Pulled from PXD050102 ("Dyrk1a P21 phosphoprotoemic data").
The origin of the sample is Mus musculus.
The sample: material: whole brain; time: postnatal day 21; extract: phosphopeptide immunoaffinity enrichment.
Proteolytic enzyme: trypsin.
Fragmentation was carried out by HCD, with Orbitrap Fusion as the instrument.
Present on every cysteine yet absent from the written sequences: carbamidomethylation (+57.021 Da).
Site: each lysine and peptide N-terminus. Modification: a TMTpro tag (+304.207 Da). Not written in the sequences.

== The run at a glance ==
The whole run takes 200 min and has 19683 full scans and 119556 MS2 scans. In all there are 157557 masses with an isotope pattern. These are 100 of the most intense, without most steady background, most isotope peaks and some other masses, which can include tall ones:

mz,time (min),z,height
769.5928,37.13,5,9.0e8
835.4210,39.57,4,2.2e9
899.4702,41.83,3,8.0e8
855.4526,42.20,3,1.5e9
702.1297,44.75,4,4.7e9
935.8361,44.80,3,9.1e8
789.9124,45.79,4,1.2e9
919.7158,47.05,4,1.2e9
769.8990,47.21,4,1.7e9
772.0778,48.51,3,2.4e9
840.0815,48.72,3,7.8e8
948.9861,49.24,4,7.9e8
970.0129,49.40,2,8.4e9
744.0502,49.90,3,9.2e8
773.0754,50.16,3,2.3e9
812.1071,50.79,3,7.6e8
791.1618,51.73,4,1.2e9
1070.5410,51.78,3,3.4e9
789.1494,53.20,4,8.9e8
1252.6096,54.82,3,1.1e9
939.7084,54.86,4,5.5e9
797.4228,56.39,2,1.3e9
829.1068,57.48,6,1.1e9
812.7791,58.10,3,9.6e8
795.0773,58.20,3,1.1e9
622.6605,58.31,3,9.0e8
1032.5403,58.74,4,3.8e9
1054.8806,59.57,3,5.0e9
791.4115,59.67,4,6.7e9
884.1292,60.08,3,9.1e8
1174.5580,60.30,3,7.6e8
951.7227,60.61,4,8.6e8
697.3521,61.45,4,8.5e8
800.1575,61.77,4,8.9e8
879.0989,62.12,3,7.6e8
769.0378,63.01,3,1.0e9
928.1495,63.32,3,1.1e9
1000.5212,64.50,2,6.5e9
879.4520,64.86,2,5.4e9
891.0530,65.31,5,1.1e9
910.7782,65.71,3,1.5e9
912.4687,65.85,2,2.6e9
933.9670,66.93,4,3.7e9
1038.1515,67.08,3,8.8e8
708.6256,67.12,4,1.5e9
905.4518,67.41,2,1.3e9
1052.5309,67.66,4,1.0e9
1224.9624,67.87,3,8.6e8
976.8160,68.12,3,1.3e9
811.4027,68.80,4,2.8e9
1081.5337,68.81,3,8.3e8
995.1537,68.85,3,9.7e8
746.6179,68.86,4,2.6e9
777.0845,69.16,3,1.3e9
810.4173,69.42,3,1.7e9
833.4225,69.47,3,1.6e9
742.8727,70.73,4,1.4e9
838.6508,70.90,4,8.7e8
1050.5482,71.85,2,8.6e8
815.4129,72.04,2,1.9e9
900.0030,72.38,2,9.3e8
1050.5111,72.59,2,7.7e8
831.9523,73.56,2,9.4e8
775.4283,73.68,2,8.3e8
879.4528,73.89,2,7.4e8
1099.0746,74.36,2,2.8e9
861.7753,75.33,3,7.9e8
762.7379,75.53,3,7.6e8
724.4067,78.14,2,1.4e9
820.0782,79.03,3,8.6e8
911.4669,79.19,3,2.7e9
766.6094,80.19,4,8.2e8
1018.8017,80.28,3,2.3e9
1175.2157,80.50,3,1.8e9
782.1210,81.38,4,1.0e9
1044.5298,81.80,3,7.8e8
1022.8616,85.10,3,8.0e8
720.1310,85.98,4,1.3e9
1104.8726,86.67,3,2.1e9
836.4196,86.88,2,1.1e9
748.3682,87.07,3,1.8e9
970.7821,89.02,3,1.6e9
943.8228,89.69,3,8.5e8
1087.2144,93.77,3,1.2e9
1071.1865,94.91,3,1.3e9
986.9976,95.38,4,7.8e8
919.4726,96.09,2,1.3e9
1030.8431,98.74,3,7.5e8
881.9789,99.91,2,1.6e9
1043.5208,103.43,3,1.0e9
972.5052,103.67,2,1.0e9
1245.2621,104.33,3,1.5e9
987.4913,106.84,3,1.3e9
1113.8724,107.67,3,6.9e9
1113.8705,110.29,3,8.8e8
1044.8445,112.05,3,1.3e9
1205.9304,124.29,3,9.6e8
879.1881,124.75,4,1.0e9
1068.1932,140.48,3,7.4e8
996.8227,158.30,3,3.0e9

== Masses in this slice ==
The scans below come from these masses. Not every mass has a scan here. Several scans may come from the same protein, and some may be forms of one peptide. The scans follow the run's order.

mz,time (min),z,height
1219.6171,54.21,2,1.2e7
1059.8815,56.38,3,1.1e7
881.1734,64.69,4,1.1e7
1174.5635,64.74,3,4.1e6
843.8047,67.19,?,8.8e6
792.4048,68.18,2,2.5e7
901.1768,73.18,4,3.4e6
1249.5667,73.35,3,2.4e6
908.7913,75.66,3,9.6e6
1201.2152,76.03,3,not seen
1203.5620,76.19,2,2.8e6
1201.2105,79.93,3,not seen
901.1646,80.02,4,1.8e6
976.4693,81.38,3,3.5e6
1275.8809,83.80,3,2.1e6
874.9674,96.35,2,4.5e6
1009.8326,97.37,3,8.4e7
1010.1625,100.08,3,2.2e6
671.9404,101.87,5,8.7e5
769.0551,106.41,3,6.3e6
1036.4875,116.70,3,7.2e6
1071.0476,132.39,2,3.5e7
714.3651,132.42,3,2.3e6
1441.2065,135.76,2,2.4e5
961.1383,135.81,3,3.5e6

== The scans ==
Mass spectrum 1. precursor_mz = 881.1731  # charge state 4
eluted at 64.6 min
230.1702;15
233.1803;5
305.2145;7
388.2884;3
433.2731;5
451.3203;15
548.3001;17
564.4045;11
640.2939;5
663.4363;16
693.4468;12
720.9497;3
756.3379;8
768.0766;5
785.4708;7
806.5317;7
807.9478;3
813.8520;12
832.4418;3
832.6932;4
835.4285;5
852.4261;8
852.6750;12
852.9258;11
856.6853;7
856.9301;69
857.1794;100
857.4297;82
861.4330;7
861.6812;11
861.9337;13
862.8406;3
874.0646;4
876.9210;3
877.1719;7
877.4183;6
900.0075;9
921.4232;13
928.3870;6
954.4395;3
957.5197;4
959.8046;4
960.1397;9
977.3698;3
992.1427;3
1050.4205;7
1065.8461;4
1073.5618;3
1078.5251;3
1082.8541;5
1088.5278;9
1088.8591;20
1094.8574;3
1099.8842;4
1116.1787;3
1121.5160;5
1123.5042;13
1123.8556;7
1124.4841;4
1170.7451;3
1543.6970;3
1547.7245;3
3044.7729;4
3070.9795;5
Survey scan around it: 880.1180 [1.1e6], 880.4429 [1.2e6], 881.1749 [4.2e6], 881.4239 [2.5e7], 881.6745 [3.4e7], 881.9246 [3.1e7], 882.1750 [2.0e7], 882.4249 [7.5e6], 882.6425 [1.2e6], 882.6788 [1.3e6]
Possible identities:
  QNGSNDSDRYS[+79.9663]DNDEDSKIELK (favoured, 65%)
  QNGSNDS[+79.9663]DRYSDNDEDSKIELK (outside chance, 15%)
  QNGSNDSDRY[+79.9663]SDNDEDSKIELK (outside chance, 10%)
  QNGS[+79.9663]NDSDRYSDNDEDSKIELK (outside chance, 10%)
These differ only in where the modification sits.
Source protein: Lamina-associated polypeptide 2, isoforms beta/delta/epsilon/gamma (Tmpo, Q61029)
Assignments (top candidate):
451.3203,y_1+
564.4045,y_2+
693.4468,y_3+
806.5317,y_4+
663.4363,y_6++
720.9497,y_7++
785.4708,y_8++
900.0075,y_10++
957.5197,y_11++
433.2731,b_1+
1073.5618,y_13-H3PO4++
856.6853,prec-H3PO4++++
876.9210,prec-NH3++++
305.2145,cleaved tag
877.1719,prec-NH3++++ 13C
877.4183,prec-NH3++++ 13C2

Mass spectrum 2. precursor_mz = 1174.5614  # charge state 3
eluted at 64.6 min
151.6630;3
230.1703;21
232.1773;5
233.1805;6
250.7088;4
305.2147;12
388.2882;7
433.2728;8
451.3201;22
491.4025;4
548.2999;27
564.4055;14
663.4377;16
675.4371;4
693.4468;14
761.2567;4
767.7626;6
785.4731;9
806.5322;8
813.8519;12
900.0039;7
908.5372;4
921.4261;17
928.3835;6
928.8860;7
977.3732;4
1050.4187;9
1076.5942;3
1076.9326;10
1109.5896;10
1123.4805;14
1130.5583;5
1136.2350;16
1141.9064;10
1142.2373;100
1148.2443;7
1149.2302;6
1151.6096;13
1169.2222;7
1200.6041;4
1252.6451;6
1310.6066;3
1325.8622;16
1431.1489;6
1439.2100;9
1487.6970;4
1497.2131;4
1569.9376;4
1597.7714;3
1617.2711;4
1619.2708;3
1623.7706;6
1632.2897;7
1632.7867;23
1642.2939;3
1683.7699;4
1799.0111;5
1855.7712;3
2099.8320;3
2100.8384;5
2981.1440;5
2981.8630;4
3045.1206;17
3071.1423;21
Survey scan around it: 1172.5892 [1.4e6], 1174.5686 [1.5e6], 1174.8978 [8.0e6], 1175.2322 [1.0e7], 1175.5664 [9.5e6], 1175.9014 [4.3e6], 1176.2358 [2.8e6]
Possible identities:
  QNGSNDSDRYS[+79.9663]DNDEDSKIELK (probable, 85%)
  QNGSNDS[+79.9663]DRYSDNDEDSKIELK (outside chance, 10%)
These differ only in where the modification sits.
Source protein: Lamina-associated polypeptide 2, isoforms beta/delta/epsilon/gamma (Tmpo, Q61029)
Assignments (top candidate):
451.3201,y_1+
564.4055,y_2+
693.4468,y_3+
806.5322,y_4+
1325.8622,y_6+
663.4377,y_6++
1569.9376,y_8+
785.4731,y_8++
1799.0111,y_10+
900.0039,y_10++
1200.6041,y_14++
433.2728,b_1+
675.4371,y_3-H2O+
1151.6096,y_14-H3PO4++
1252.6451,y_16-H3PO4++
1439.2100,y_20-H3PO4++
1141.9064,prec-H3PO4+++
305.2147,cleaved tag

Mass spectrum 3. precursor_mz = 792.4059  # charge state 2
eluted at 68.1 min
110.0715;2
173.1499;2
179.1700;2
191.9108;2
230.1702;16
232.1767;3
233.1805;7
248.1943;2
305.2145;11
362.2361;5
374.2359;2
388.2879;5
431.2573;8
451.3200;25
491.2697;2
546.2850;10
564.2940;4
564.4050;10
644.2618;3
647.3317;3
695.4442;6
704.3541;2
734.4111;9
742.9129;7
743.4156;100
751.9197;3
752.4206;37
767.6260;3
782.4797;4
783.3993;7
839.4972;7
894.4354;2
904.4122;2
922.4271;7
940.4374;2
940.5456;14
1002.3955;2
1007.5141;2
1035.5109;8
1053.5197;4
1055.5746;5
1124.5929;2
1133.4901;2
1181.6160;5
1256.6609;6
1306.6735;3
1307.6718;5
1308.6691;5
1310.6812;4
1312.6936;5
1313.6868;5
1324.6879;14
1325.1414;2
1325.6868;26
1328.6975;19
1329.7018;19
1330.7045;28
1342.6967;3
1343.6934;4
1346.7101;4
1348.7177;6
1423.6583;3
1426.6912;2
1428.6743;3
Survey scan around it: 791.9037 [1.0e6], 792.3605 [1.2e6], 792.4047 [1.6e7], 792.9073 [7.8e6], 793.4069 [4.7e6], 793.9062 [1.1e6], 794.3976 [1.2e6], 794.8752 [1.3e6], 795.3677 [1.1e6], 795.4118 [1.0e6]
Possible identities:
  GS[+79.9663]DTGSMLK (secure, 99%)
Source protein: Ribosomal protein S6 kinase delta-1 (Rps6kc1, Q8BLK9)
Assignments:
451.3200,y_1+
564.4050,y_2+
695.4442,y_3+
782.4797,y_4+
839.4972,y_5+
940.5456,y_6+
1055.5746,y_7+
362.2361,b_1+
644.2618,b_3+
1133.4901,b_8+
1124.5929,y_8-H3PO4+
431.2573,b_2-H3PO4+
546.2850,b_3-H3PO4+
647.3317,b_4-H3PO4+
704.3541,b_5-H3PO4+
922.4271,b_7-H3PO4+
1002.3955,b_7-H2O+
1035.5109,b_8-H3PO4+
743.4156,prec-H3PO4++
783.3993,prec-H2O++
305.2145,cleaved tag

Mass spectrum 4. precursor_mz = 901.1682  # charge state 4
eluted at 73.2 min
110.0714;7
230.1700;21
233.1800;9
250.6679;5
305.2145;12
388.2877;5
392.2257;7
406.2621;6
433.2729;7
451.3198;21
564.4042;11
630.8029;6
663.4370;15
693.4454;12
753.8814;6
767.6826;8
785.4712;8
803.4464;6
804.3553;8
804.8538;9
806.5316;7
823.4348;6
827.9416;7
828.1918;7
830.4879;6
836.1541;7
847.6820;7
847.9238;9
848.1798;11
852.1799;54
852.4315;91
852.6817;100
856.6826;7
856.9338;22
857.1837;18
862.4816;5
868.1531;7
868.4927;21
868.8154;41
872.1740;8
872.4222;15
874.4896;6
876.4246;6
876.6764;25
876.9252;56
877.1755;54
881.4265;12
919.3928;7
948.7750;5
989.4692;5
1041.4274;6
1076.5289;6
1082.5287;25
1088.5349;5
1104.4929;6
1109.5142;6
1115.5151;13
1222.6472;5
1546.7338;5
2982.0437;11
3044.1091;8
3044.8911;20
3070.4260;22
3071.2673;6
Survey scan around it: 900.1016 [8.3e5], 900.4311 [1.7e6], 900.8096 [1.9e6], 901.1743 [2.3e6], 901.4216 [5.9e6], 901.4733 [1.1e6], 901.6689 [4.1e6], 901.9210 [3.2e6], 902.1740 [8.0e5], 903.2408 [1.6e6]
Possible identities:
  QNGSNDS[+79.9663]DRYS[+79.9663]DNDEDSKIELK (outside chance, 30%)
  QNGS[+79.9663]NDSDRYS[+79.9663]DNDEDSKIELK (outside chance, 25%)
  QNGS[+79.9663]NDSDRY[+79.9663]SDNDEDSKIELK (outside chance, 20%)
  QNGSNDS[+79.9663]DRY[+79.9663]SDNDEDSKIELK (outside chance, 15%)
These differ only in where the modification sits.
Source protein: Lamina-associated polypeptide 2, isoforms beta/delta/epsilon/gamma (Tmpo, Q61029)
Assignments (top candidate):
451.3198,y_1+
564.4042,y_2+
693.4454,y_3+
806.5316,y_4+
663.4370,y_6++
785.4712,y_8++
433.2729,b_1+
989.4692,b_7-H3PO4+
1104.4929,b_8-H3PO4+
630.8029,b_9-H3PO4++
876.6764,prec-H3PO4++++
305.2145,cleaved tag
876.9252,prec-H3PO4++++ 13C
877.1755,prec-H3PO4++++ 13C2

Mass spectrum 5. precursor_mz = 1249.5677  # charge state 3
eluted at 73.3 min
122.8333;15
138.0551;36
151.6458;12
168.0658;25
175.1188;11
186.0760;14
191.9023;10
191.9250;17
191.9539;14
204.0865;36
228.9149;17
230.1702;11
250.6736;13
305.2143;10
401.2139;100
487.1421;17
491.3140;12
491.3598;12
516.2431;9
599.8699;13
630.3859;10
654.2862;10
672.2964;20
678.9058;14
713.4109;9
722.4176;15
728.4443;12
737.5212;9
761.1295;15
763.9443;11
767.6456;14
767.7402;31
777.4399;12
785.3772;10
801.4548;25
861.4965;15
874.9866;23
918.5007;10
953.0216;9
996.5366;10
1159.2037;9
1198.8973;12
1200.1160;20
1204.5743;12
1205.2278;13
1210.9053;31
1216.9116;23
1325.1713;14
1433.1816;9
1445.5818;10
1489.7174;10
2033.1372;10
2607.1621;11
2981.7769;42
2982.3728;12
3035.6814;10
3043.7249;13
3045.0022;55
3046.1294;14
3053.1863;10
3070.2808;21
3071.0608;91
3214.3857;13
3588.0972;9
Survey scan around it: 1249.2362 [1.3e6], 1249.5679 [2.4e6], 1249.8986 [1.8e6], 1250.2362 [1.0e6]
Possible identities:
  KLSSSSASSTGFSSSYDDSEEDISS[+79.9663]DPER selected as M+1 (uncertain, 45%)
  KLSSSSASSTGFSSSYDDSEEDIS[+79.9663]SDPER selected as M+1 (outside chance, 35%)
These differ only in where the modification sits.
Source protein: Kinase (Itpkb, B2RXC2), if the peptide is right
Assignments (top candidate):
175.1188,y_1+
401.2139,y_3+
516.2431,y_4+
737.5212,b_1+
599.8699,b_6++
678.9058,b_8++
722.4176,b_9++
801.4548,b_11++
874.9866,b_12++
918.5007,b_13++
672.2964,y_6-H3PO4+
785.3772,y_7-H3PO4+
713.4109,b_9-H2O++
763.9443,b_10-H2O++
953.0216,b_14-H2O++
996.5366,b_15-H2O++
305.2143,cleaved tag

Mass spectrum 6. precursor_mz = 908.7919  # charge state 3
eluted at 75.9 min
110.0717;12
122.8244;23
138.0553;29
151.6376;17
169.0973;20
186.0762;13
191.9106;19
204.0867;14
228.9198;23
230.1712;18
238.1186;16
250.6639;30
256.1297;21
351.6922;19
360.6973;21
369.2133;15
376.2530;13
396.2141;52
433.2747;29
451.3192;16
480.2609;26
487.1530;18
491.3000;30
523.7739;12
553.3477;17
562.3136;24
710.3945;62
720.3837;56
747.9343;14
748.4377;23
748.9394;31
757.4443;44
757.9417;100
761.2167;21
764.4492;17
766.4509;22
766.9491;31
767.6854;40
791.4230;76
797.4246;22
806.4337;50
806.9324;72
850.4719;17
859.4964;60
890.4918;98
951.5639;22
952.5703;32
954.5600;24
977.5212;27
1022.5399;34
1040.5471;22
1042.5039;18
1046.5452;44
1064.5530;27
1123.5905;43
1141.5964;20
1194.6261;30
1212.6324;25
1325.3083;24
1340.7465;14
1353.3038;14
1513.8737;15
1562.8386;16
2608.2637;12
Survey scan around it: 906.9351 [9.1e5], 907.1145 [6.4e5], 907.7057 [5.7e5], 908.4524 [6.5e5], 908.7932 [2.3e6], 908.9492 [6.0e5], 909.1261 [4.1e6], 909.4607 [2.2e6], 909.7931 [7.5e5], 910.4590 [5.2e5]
Possible identities:
  ADTQAVSSPAS[+79.9663]LATGSVSPSTHLR (uncertain, 55%)
  ADTQAVSS[+79.9663]PASLATGSVSPSTHLR (outside chance, 30%)
These differ only in where the modification sits.
Source protein: Ribosomal protein S6 kinase delta-1 (Rps6kc1, Q8BLK9)
Assignments (top candidate):
710.3945,y_6+
797.4246,y_7+
1040.5471,y_10+
1141.5964,y_11+
1212.6324,y_12+
376.2530,b_1+
720.3837,b_4+
791.4230,b_5+
890.4918,b_6+
977.5212,b_7+
1064.5530,b_8+
1022.5399,y_10-H2O+
1123.5905,y_11-H2O+
1194.6261,y_12-H2O+
1562.8386,y_16-H3PO4+
1046.5452,b_8-H2O+
238.1186,int. SPA-H2O
256.1297,int. SPA
110.0717,imm H

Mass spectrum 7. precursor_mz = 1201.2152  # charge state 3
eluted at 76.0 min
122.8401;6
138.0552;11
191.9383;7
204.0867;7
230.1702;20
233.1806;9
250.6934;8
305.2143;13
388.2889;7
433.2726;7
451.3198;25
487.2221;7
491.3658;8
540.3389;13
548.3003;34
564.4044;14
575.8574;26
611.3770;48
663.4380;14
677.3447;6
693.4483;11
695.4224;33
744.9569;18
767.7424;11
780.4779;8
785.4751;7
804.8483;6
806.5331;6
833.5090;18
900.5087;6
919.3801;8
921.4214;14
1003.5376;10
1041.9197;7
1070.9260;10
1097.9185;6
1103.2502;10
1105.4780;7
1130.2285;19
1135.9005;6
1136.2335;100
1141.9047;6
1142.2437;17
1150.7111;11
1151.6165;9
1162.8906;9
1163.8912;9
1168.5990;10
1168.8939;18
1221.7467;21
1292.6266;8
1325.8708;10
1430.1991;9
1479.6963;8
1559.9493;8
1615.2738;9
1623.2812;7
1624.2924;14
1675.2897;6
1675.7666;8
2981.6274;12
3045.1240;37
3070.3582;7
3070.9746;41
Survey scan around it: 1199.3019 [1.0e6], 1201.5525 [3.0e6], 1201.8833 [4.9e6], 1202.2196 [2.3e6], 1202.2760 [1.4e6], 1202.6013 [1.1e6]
Against scan 2, this peptide measures about 79.96 Da heavier. Shared peaks include scan 2's b_1+, y_1+, y_2+, y_3+, y_4+, y_6+, y_6++ and y_8++.
Possible identities:
  QNGSNDS[+79.9663]DRYS[+79.9663]DNDEDSKIELK (favoured, 65%)
  QNGSNDSDRY[+79.9663]S[+79.9663]DNDEDSKIELK (outside chance, 15%)
These differ only in where the modification sits.
Source protein: Lamina-associated polypeptide 2, isoforms beta/delta/epsilon/gamma (Tmpo, Q61029), if the peptide is right
Assignments (top candidate):
451.3198,y_1+
564.4044,y_2+
693.4483,y_3+
806.5331,y_4+
1325.8708,y_6+
663.4380,y_6++
785.4751,y_8++
433.2726,b_1+
1151.6165,y_14-H3PO4++
1292.6266,y_16-H3PO4++
305.2143,cleaved tag

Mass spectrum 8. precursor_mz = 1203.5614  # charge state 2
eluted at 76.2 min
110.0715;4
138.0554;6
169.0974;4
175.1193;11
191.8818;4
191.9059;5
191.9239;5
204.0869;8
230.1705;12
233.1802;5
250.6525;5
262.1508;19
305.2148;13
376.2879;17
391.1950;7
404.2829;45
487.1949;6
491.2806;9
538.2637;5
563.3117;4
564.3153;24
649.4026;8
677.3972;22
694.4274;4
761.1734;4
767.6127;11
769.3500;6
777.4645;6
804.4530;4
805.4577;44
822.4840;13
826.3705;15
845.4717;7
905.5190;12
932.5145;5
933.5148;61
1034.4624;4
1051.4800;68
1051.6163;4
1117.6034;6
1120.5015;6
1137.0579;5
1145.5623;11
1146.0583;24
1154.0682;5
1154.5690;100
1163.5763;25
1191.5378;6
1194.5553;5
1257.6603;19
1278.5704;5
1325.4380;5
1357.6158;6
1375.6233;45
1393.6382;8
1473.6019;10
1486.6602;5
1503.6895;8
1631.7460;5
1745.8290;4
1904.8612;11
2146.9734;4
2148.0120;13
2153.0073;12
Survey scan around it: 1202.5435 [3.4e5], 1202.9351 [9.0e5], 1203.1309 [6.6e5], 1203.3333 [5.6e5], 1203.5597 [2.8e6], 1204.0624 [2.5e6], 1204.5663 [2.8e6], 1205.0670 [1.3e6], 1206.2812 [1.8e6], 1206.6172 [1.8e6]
Possible identities:
  VCLQQPSAS[+79.9663]PQGGSSFESR (secure, 99%)
Source protein: Ribosomal protein S6 kinase delta-1 (Rps6kc1, Q8BLK9)
Assignments:
175.1193,y_1+
262.1508,y_2+
391.1950,y_3+
538.2637,y_4+
769.3500,y_7+
826.3705,y_8+
1051.4800,y_10+
1473.6019,y_14+
404.2829,b_1+
564.3153,b_2+
677.3972,b_3+
805.4577,b_4+
933.5148,b_5+
1117.6034,b_7+
1034.4624,y_10-NH3+
1120.5015,y_11-H3PO4+
1191.5378,y_12-H3PO4+
1278.5704,y_13-H3PO4+
1375.6233,y_14-H3PO4+
1503.6895,y_15-H3PO4+
1631.7460,y_16-H3PO4+
1904.8612,y_18-H3PO4+
1257.6603,b_9-H3PO4+
376.2879,a_1+
649.4026,a_3+
777.4645,a_4+
905.5190,a_5+
1154.5690,prec-H3PO4++
1194.5553,prec-H2O++
305.2148,cleaved tag

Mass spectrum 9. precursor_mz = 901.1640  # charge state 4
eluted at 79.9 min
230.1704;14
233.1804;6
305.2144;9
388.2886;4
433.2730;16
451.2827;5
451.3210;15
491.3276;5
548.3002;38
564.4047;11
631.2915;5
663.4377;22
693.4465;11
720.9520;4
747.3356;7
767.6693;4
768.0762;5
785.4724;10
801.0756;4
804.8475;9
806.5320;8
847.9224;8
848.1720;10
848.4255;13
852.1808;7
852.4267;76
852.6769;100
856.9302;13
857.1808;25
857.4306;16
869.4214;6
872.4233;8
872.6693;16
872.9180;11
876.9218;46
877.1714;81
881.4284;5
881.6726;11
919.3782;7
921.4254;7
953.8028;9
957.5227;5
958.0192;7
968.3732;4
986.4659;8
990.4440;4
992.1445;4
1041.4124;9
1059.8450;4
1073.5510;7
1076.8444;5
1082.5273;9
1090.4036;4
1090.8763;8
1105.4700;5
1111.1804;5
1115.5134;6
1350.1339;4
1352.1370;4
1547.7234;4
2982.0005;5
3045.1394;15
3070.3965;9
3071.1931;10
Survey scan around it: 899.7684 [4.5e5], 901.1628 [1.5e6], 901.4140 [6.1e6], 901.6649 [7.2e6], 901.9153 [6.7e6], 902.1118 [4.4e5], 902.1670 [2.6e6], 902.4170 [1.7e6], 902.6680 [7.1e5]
Possible identities:
  QNGSNDSDRY[+79.9663]S[+79.9663]DNDEDSKIELK (outside chance, 35%)
  QNGSNDS[+79.9663]DRYS[+79.9663]DNDEDSKIELK (outside chance, 25%)
  QNGS[+79.9663]NDSDRYS[+79.9663]DNDEDSKIELK (outside chance, 10%)
  QNGS[+79.9663]NDS[+79.9663]DRYSDNDEDSKIELK (outside chance, 10%)
These differ only in where the modification sits.
Source protein: Lamina-associated polypeptide 2, isoforms beta/delta/epsilon/gamma (Tmpo, Q61029), if the peptide is right
Assignments (top candidate):
451.3210,y_1+
564.4047,y_2+
693.4465,y_3+
806.5320,y_4+
663.4377,y_6++
720.9520,y_7++
785.4724,y_8++
957.5227,y_11++
433.2730,b_1+
1350.1339,y_17-H3PO4++
990.4440,b_7-NH3+
1105.4700,b_8-NH3+
631.2915,b_9-NH3++
305.2144,cleaved tag
958.0192,y_11++ 13C

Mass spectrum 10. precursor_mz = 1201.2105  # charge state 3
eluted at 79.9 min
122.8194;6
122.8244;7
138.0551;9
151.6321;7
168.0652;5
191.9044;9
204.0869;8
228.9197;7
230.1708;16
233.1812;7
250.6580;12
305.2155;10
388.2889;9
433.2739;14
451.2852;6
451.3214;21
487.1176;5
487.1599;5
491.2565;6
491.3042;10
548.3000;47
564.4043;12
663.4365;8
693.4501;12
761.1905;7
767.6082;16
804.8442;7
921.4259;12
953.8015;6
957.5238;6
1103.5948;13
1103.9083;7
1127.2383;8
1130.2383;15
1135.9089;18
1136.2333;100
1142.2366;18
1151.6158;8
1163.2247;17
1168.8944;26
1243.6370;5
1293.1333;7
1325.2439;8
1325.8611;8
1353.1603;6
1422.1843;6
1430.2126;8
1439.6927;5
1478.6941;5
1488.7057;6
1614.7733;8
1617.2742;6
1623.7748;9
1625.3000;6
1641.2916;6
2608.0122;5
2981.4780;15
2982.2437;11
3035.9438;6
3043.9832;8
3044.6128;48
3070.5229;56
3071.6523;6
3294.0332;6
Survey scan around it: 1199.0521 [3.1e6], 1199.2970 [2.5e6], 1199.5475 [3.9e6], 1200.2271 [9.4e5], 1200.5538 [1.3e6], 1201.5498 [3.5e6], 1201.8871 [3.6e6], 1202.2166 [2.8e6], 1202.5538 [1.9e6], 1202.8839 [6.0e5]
Possible identities:
  QNGSNDS[+79.9663]DRYS[+79.9663]DNDEDSKIELK (uncertain, 40%)
  QNGS[+79.9663]NDSDRYS[+79.9663]DNDEDSKIELK (outside chance, 35%)
  QNGS[+79.9663]NDS[+79.9663]DRYSDNDEDSKIELK (outside chance, 5%)
These differ only in where the modification sits.
Source protein: Lamina-associated polypeptide 2, isoforms beta/delta/epsilon/gamma (Tmpo, Q61029)
Assignments (top candidate):
451.3214,y_1+
564.4043,y_2+
693.4501,y_3+
1325.8611,y_6+
663.4365,y_6++
957.5238,y_11++
433.2739,b_1+
1151.6158,y_14-H3PO4++
305.2155,cleaved tag

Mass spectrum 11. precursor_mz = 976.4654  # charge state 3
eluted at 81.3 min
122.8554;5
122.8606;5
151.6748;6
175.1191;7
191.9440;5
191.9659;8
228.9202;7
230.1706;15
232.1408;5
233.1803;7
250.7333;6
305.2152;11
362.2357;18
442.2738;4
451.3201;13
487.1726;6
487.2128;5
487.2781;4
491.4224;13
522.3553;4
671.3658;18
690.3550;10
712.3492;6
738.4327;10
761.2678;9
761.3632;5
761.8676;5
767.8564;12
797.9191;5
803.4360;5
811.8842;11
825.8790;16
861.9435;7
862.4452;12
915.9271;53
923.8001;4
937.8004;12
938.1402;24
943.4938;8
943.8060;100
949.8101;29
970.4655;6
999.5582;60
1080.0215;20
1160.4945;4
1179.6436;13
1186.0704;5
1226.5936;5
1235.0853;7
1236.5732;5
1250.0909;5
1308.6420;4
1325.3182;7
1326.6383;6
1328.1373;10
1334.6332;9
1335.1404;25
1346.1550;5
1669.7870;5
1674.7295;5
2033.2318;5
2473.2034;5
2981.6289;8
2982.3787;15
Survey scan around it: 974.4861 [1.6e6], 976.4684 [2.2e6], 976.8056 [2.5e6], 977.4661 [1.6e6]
Possible identities:
  GPPDFSSDEEREPT[+79.9663]PVLGSGASVGR (secure, 99%)
Source protein: Lamina-associated polypeptide 2, isoforms beta/delta/epsilon/gamma (Tmpo, Q61029)
Assignments:
175.1191,y_1+
232.1408,y_2+
690.3550,y_8+
803.4360,y_9+
999.5582,y_11+
362.2357,b_1+
671.3658,b_4+
1236.5732,b_9+
761.3632,b_11++
825.8790,b_12++
1179.6436,y_13-H3PO4+
861.9435,y_17-H3PO4++
1080.0215,y_21-H3PO4++
1186.0704,y_23-H3PO4++
915.9271,b_14-H3PO4++
1250.0909,b_22-H3PO4++
1328.1373,b_24-H3PO4++
943.8060,prec-H3PO4+++
970.4655,prec-H2O+++
305.2152,cleaved tag
761.8676,b_11++ 13C
862.4452,y_17-H3PO4++ 13C

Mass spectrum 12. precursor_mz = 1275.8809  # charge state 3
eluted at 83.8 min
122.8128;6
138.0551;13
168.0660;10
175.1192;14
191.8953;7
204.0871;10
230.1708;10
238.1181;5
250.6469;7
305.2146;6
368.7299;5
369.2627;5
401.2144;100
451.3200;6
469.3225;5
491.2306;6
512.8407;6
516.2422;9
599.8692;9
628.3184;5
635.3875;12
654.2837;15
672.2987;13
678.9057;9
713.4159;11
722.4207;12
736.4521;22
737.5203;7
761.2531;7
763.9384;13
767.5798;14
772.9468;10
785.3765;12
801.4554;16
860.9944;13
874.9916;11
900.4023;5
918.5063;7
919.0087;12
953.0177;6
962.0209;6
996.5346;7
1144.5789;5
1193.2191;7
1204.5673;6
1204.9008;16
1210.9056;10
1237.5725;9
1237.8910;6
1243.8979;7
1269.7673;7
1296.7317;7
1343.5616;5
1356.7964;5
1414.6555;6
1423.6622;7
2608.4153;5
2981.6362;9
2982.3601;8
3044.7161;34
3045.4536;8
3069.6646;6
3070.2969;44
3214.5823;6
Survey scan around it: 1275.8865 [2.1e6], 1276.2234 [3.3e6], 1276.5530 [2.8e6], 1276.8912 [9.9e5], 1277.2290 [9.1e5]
Possible identities:
  KLSSSSASSTGFSSSYDDS[+79.9663]EEDISS[+79.9663]DPER (outside chance, 35%)
  KLSSSSASSTGFSSSYDDS[+79.9663]EEDIS[+79.9663]SDPER (outside chance, 25%)
  KLSSSSASSTGFSSS[+79.9663]YDDSEEDISS[+79.9663]DPER (outside chance, 10%)
  KLSSSSASSTGFSS[+79.9663]SYDDSEEDISS[+79.9663]DPER (outside chance, 10%)
These differ only in where the modification sits.
Source protein: Kinase (Itpkb, B2RXC2), if the peptide is right
Assignments (top candidate):
175.1192,y_1+
401.2144,y_3+
516.2422,y_4+
737.5203,b_1+
369.2627,b_1++
469.3225,b_3++
512.8407,b_4++
599.8692,b_6++
1269.7673,b_7+
635.3875,b_7++
1356.7964,b_8+
678.9057,b_8++
722.4207,b_9++
772.9468,b_10++
801.4554,b_11++
874.9916,b_12++
918.5063,b_13++
962.0209,b_14++
1144.5789,b_17++
672.2987,y_6-H3PO4+
785.3765,y_7-H3PO4+
900.4023,y_8-H3PO4+
713.4159,b_9-H2O++
763.9384,b_10-H2O++
953.0177,b_14-H2O++
996.5346,b_15-H2O++
3045.4536,b_24-H3PO4+
305.2146,cleaved tag
919.0087,b_13++ 13C

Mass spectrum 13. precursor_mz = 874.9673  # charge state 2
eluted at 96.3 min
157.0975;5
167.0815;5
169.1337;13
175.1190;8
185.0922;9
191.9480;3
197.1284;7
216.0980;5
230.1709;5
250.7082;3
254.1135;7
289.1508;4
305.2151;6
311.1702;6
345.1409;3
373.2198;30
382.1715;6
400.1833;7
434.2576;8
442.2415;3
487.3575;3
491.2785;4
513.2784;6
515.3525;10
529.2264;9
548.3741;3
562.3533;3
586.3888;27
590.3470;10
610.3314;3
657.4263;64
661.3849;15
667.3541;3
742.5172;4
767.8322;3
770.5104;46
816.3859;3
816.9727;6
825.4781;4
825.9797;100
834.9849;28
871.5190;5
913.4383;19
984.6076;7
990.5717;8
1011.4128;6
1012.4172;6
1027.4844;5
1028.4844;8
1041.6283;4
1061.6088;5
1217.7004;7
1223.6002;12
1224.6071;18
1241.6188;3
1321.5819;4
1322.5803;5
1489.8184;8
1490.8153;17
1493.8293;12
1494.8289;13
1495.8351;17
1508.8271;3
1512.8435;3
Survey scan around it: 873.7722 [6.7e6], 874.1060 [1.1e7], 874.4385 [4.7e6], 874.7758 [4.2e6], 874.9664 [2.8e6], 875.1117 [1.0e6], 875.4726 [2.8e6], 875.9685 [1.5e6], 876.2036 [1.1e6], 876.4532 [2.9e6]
Possible identities:
  EGVAPLLGPAS[+79.9663]PTR (secure, 99%)
Source protein: Kinase (Itpkb, B2RXC2)
Assignments:
175.1190,y_1+
373.2198,y_3+
434.2576,b_1+
491.2785,b_2+
590.3470,b_3+
661.3849,b_4+
871.5190,b_6+
984.6076,b_7+
1041.6283,b_8+
442.2415,y_4-H3PO4+
513.2784,y_5-H3PO4+
610.3314,y_6-H3PO4+
667.3541,y_7-H3PO4+
990.5717,y_10-H3PO4+
1061.6088,y_11-H3PO4+
1217.7004,y_13-H3PO4+
562.3533,a_3+
825.9797,prec-H3PO4++
305.2151,cleaved tag

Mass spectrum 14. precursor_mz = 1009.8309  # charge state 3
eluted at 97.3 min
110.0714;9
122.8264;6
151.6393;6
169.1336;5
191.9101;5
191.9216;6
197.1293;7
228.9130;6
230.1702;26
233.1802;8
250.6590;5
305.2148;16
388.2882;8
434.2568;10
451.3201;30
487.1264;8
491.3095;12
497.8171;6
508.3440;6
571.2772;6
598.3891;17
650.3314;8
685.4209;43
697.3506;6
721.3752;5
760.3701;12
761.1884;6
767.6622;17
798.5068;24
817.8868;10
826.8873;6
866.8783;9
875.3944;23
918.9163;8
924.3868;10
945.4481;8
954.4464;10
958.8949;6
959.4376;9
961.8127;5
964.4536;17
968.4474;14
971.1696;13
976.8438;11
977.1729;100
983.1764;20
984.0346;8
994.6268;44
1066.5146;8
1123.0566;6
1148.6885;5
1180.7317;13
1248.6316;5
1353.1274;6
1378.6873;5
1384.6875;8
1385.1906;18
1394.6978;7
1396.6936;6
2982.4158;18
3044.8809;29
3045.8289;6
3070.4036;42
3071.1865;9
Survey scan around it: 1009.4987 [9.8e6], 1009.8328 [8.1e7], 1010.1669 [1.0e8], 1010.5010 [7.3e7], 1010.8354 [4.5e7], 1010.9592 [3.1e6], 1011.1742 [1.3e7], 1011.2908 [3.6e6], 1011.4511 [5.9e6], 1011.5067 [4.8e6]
Possible identities:
  ESEAQDSVSRGS[+79.9663]DDSVPVISFK (favoured, 75%)
  ESEAQDS[+79.9663]VSRGSDDSVPVISFK (outside chance, 15%)
  ESEAQDSVS[+79.9663]RGSDDSVPVISFK (outside chance, 5%)
These differ only in where the modification sits.
Source protein: Ribosomal protein S6 kinase delta-1 (Rps6kc1, Q8BLK9)
Assignments (top candidate):
451.3201,y_1+
598.3891,y_2+
685.4209,y_3+
798.5068,y_4+
994.6268,y_6+
497.8171,y_6++
1180.7317,y_8+
434.2568,b_1+
650.3314,b_3+
721.3752,b_4+
964.4536,b_6+
697.3506,b_10++
866.8783,b_13++
924.3868,b_14++
1248.6316,y_21-H3PO4++
760.3701,b_12-H3PO4++
817.8868,b_13-H3PO4++
875.3944,b_14-H3PO4++
918.9163,b_15-H3PO4++
958.8949,b_15-H2O++
968.4474,b_16-H3PO4++
1066.5146,b_18-H3PO4++
1123.0566,b_19-H3PO4++
977.1729,prec-H3PO4+++
169.1336,int. VP-CO
197.1293,int. VP
305.2148,cleaved tag

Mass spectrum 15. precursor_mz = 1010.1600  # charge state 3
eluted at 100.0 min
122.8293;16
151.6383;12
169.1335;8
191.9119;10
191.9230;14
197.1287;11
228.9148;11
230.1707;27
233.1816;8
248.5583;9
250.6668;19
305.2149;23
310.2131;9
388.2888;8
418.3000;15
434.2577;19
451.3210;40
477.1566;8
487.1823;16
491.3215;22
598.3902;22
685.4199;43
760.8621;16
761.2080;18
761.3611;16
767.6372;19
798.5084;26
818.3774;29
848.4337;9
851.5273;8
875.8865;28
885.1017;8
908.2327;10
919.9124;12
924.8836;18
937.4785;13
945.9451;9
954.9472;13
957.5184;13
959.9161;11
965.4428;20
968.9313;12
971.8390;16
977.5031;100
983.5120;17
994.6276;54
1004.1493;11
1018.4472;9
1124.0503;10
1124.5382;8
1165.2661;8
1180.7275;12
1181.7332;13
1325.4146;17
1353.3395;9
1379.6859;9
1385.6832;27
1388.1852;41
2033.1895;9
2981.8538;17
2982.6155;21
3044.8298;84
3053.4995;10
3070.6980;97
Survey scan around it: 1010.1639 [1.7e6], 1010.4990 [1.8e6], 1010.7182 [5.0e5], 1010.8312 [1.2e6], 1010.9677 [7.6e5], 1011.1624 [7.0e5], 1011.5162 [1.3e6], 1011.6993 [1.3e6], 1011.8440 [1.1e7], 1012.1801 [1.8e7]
Possible identities:
  ESEAQ[+0.9840]DS[+79.9663]VSRGSDDSVPVISFK (probable, 90%)
Source protein: Ribosomal protein S6 kinase delta-1 (Rps6kc1, Q8BLK9)
Assignments:
451.3210,y_1+
598.3902,y_2+
685.4199,y_3+
798.5084,y_4+
994.6276,y_6+
1180.7275,y_8+
434.2577,b_1+
965.4428,b_6+
924.8836,b_14++
760.8621,b_12-H3PO4++
818.3774,b_13-H3PO4++
875.8865,b_14-H3PO4++
968.9313,b_16-H3PO4++
977.5031,prec-H3PO4+++
1004.1493,prec-H2O+++
310.2131,int. PVI
305.2149,cleaved tag
761.3611,b_12-H3PO4++ 13C
1181.7332,y_8+ 13C

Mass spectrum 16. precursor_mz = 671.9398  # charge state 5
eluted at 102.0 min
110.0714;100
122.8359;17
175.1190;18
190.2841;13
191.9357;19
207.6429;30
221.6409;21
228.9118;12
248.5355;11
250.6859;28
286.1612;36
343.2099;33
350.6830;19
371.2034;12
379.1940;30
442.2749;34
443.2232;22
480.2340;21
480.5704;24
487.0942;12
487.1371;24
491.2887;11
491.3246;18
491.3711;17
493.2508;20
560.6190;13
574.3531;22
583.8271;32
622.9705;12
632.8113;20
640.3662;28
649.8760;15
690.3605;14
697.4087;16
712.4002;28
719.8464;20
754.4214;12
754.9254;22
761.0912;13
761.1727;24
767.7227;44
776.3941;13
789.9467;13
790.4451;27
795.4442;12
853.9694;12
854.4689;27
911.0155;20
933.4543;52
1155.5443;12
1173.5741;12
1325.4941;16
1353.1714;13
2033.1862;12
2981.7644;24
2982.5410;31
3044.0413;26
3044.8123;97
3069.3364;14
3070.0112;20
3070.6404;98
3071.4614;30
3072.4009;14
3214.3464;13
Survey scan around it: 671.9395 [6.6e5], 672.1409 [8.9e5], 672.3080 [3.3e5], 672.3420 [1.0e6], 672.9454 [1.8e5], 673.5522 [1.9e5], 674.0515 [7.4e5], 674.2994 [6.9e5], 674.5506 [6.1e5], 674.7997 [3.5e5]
Possible identities:
  HEEGLDTSHQLQADILAATQNLRS[+79.9663]PAR (probable, 90%)
  HEEGLDTSHQLQADILAAT[+79.9663]QNLRSPAR (outside chance, 5%)
These differ only in where the modification sits.
Source protein: Transmembrane protein 119 (Tmem119, Q8R138)
Assignments (top candidate):
175.1190,y_1+
343.2099,y_3+
632.8113,y_11++
442.2749,b_1+
221.6409,b_1++
286.1612,b_2++
350.6830,b_3++
379.1940,b_4++
493.2508,b_6++
1173.5741,b_8+
719.8464,b_10++
480.2340,b_10+++
776.3941,b_11++
560.6190,b_12+++
933.4543,b_14++
583.8271,y_11-H3PO4++
640.3662,y_12-H3PO4++
754.4214,y_14-H3PO4++
789.9467,y_15-H3PO4++
853.9694,y_16-H3PO4++
110.0714,imm H
480.5704,b_10+++ 13C
754.9254,y_14-H3PO4++ 13C

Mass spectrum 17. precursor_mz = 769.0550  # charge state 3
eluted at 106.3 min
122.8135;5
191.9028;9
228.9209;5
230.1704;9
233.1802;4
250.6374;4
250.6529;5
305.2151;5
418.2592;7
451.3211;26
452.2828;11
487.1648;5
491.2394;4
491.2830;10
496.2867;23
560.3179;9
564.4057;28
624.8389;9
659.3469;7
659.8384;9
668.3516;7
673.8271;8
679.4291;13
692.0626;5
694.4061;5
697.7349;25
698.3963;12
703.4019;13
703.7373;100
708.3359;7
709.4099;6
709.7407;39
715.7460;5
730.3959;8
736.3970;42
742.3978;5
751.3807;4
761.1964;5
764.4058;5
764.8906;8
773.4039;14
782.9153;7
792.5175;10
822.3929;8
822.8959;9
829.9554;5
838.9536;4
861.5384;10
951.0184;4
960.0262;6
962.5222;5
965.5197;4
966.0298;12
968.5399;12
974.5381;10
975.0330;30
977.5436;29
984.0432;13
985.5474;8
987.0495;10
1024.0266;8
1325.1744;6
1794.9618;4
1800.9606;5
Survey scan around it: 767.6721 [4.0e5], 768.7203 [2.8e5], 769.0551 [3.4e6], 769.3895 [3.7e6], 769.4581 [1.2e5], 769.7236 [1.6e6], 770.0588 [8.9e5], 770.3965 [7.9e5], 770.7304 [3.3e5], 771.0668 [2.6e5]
Possible identities:
  FLNRSS[+79.9663]QES[+79.9663]LDIK (favoured, 65%)
  FLNRS[+79.9663]SQES[+79.9663]LDIK (outside chance, 35%)
These differ only in where the modification sits.
Source protein: Ribosomal protein S6 kinase delta-1 (Rps6kc1, Q8BLK9)
Assignments (top candidate):
451.3211,y_1+
564.4057,y_2+
679.4291,y_3+
792.5175,y_4+
452.2828,b_1+
418.2592,b_4++
673.8271,b_8++
861.5384,y_5-H3PO4+
496.2867,b_6-H3PO4++
560.3179,b_7-H3PO4++
624.8389,b_8-H3PO4++
708.3359,b_9-H3PO4++
822.3929,b_11-H3PO4++
736.3970,prec-H3PO4+++
305.2151,cleaved tag
822.8959,b_11-H3PO4++ 13C

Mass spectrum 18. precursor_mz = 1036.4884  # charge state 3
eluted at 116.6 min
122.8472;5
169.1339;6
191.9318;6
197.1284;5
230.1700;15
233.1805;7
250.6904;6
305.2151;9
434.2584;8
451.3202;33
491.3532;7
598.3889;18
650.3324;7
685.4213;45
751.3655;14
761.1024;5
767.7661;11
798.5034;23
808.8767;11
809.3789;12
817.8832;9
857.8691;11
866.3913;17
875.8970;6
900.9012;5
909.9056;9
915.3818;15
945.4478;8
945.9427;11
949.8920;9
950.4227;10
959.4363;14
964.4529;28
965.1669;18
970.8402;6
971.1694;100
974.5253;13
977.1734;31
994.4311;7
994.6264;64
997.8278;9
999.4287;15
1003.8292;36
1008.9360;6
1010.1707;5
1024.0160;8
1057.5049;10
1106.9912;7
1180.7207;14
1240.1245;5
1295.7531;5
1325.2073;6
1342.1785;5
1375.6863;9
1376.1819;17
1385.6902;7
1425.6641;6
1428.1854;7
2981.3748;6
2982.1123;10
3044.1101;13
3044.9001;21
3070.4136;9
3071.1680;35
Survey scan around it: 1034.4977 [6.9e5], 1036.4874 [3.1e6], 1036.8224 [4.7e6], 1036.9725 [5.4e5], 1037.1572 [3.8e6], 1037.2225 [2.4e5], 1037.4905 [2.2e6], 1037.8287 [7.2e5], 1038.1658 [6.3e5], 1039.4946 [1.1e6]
Relative to scan 15, this peptide measures about 78.99 Da heavier. The peaks in common include scan 15's b_1+, y_1+, y_2+, y_3+, y_4+, y_6+ and y_8+.
Possible identities:
  ESEAQDS[+79.9663]VSRGS[+79.9663]DDSVPVISFK (uncertain, 50%)
  ESEAQDSVS[+79.9663]RGS[+79.9663]DDSVPVISFK (outside chance, 25%)
  ESEAQDS[+79.9663]VS[+79.9663]RGSDDSVPVISFK (outside chance, 20%)
These differ only in where the modification sits.
Source protein: Ribosomal protein S6 kinase delta-1 (Rps6kc1, Q8BLK9)
Assignments (top candidate):
451.3202,y_1+
598.3889,y_2+
685.4213,y_3+
798.5034,y_4+
994.6264,y_6+
1180.7207,y_8+
1295.7531,y_9+
434.2584,b_1+
650.3324,b_3+
964.4529,b_6+
1375.6863,b_10-H3PO4+
857.8691,b_13-H3PO4++
915.3818,b_14-H3PO4++
1003.8292,prec-H3PO4+++
305.2151,cleaved tag

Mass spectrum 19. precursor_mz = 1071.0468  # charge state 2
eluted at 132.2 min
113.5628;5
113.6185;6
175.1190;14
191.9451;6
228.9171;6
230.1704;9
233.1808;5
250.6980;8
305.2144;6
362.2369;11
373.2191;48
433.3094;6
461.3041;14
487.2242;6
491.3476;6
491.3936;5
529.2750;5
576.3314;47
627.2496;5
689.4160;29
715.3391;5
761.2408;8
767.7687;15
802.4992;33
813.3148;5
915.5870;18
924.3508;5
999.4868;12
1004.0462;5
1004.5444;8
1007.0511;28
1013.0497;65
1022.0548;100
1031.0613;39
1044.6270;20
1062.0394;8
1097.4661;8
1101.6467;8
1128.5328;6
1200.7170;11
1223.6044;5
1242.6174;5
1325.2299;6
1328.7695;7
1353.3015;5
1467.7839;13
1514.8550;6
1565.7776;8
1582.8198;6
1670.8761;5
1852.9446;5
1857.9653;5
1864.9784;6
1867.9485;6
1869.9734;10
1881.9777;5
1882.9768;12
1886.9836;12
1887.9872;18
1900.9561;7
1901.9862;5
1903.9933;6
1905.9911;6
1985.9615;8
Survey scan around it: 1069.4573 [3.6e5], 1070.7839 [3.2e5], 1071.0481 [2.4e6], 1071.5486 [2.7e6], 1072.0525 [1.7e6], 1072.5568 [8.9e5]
Possible identities:
  GVDLLLEGVQGESS[+79.9663]PTR (probable, 90%)
  GVDLLLEGVQGES[+79.9663]SPTR (outside chance, 5%)
These differ only in where the modification sits.
Source protein: Ribosomal protein S6 kinase delta-1 (Rps6kc1, Q8BLK9)
Assignments (top candidate):
175.1190,y_1+
373.2191,y_3+
627.2496,y_5+
813.3148,y_7+
1097.4661,y_10+
362.2369,b_1+
461.3041,b_2+
576.3314,b_3+
689.4160,b_4+
802.4992,b_5+
915.5870,b_6+
1044.6270,b_7+
1101.6467,b_8+
1200.7170,b_9+
1328.7695,b_10+
529.2750,y_5-H3PO4+
715.3391,y_7-H3PO4+
924.3508,y_8-NH3+
999.4868,y_10-H3PO4+
1128.5328,y_11-H3PO4+
1467.7839,y_14-H3PO4+
1582.8198,y_15-H3PO4+
433.3094,a_2+
1022.0548,prec-H3PO4++
1062.0394,prec-H2O++
305.2144,cleaved tag

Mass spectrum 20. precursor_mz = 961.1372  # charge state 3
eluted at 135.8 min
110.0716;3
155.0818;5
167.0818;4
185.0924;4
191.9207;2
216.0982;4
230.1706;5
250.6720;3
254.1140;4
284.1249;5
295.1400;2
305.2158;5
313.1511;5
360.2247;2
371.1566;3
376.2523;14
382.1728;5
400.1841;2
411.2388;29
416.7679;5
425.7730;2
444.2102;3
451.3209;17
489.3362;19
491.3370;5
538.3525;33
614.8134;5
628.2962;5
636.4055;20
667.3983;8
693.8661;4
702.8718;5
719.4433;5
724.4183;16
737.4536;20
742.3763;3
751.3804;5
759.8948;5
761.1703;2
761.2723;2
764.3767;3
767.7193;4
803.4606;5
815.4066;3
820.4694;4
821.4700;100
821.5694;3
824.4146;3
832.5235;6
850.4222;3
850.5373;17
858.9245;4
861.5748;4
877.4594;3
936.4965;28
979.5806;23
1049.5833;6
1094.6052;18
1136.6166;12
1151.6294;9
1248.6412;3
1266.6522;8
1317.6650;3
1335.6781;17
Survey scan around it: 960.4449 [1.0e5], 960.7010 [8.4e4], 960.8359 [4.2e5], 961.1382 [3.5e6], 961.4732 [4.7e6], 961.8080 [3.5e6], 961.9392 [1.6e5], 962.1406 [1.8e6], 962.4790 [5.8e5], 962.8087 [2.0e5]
Possible identities:
  ALFTLEDGDS[+79.9663]PSQSLDPGESK (probable, 95%)
  ALFTLEDGDSPS[+79.9663]QSLDPGESK (outside chance, 5%)
These differ only in where the modification sits.
Source protein: Ribosomal protein S6 kinase delta-1 (Rps6kc1, Q8BLK9)
Assignments (top candidate):
451.3209,y_1+
538.3525,y_2+
667.3983,y_3+
724.4183,y_4+
821.4700,y_5+
411.2388,y_5++
936.4965,y_6+
1049.5833,y_7+
1136.6166,y_8+
376.2523,b_1+
489.3362,b_2+
636.4055,b_3+
737.4536,b_4+
850.5373,b_5+
979.5806,b_6+
1094.6052,b_7+
1151.6294,b_8+
1266.6522,b_9+
803.4606,y_5-H2O+
719.4433,b_4-H2O+
832.5235,b_5-H2O+
1248.6412,b_9-H2O+
1335.6781,b_10-H3PO4+
155.0818,int. PG
167.0818,int. PS-H2O
185.0924,int. PS
216.0982,int. SQ
284.1249,int. PGE
295.1400,int. PSQ-H2O
313.1511,int. PSQ
371.1566,int. PGES
400.1841,int. PSQS
444.2102,int. QSLD
628.2962,int. PSQSLD
305.2158,cleaved tag

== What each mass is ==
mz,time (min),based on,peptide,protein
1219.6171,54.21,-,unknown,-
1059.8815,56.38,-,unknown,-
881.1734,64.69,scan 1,QNGSNDSDRYS[+79.9663]DNDEDSKIELK (site uncertain),Tmpo
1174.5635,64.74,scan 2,QNGSNDSDRYS[+79.9663]DNDEDSKIELK (site uncertain),Tmpo
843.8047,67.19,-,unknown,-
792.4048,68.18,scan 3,GS[+79.9663]DTGSMLK,Rps6kc1
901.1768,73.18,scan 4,QNGSNDS[+79.9663]DRYS[+79.9663]DNDEDSKIELK (site uncertain),Tmpo
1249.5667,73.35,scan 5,KLSSSSASSTGFSSSYDDSEEDISS[+79.9663]DPER selected as M+1 (only a guess),"Itpkb, if the peptide is right"
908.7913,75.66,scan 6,ADTQAVSSPAS[+79.9663]LATGSVSPSTHLR (site uncertain),Rps6kc1
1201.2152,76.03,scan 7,QNGSNDS[+79.9663]DRYS[+79.9663]DNDEDSKIELK (uncertain),"Tmpo, if the peptide is right"
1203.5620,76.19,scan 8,VCLQQPSAS[+79.9663]PQGGSSFESR,Rps6kc1
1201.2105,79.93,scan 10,QNGSNDS[+79.9663]DRYS[+79.9663]DNDEDSKIELK (site uncertain),Tmpo
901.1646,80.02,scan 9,QNGSNDSDRY[+79.9663]S[+79.9663]DNDEDSKIELK (only a guess),"Tmpo, if the peptide is right"
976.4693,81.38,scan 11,GPPDFSSDEEREPT[+79.9663]PVLGSGASVGR,Tmpo
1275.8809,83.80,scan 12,KLSSSSASSTGFSSSYDDS[+79.9663]EEDISS[+79.9663]DPER (only a guess),"Itpkb, if the peptide is right"
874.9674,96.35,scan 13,EGVAPLLGPAS[+79.9663]PTR,Itpkb
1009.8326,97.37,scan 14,ESEAQDSVSRGS[+79.9663]DDSVPVISFK (site uncertain),Rps6kc1
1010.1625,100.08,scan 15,ESEAQ[+0.9840]DS[+79.9663]VSRGSDDSVPVISFK,Rps6kc1
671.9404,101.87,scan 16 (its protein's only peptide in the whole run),HEEGLDTSHQLQADILAATQNLRS[+79.9663]PAR (site uncertain),Tmem119 (rests on one peptide)
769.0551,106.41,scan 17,FLNRSS[+79.9663]QES[+79.9663]LDIK (site uncertain),Rps6kc1
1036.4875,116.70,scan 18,ESEAQDS[+79.9663]VSRGS[+79.9663]DDSVPVISFK (site uncertain),Rps6kc1
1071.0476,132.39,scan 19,GVDLLLEGVQGESS[+79.9663]PTR (site uncertain),Rps6kc1
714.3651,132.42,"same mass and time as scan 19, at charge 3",GVDLLLEGVQGESS[+79.9663]PTR (site uncertain),Rps6kc1
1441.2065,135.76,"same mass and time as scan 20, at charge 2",ALFTLEDGDS[+79.9663]PSQSLDPGESK (site uncertain),Rps6kc1
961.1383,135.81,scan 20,ALFTLEDGDS[+79.9663]PSQSLDPGESK (site uncertain),Rps6kc1

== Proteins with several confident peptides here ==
- Scans 1, 2, 4, 10 and 11: 2 peptides of Lamina-associated polypeptide 2, isoforms beta/delta/epsilon/gamma (Tmpo, Q61029). These scans cover residues 61-85 and 173-194 of its 452 residues. Scans 7 and 9 may belong here too.
- Scans 3, 6, 8, 14, 15, 17, 18, 19 and 20: 7 peptides of Ribosomal protein S6 kinase delta-1 (Rps6kc1, Q8BLK9). These scans cover residues 268-284, 418-430, 440-467, 541-564, 625-645 and 647-668 of its 1056 residues.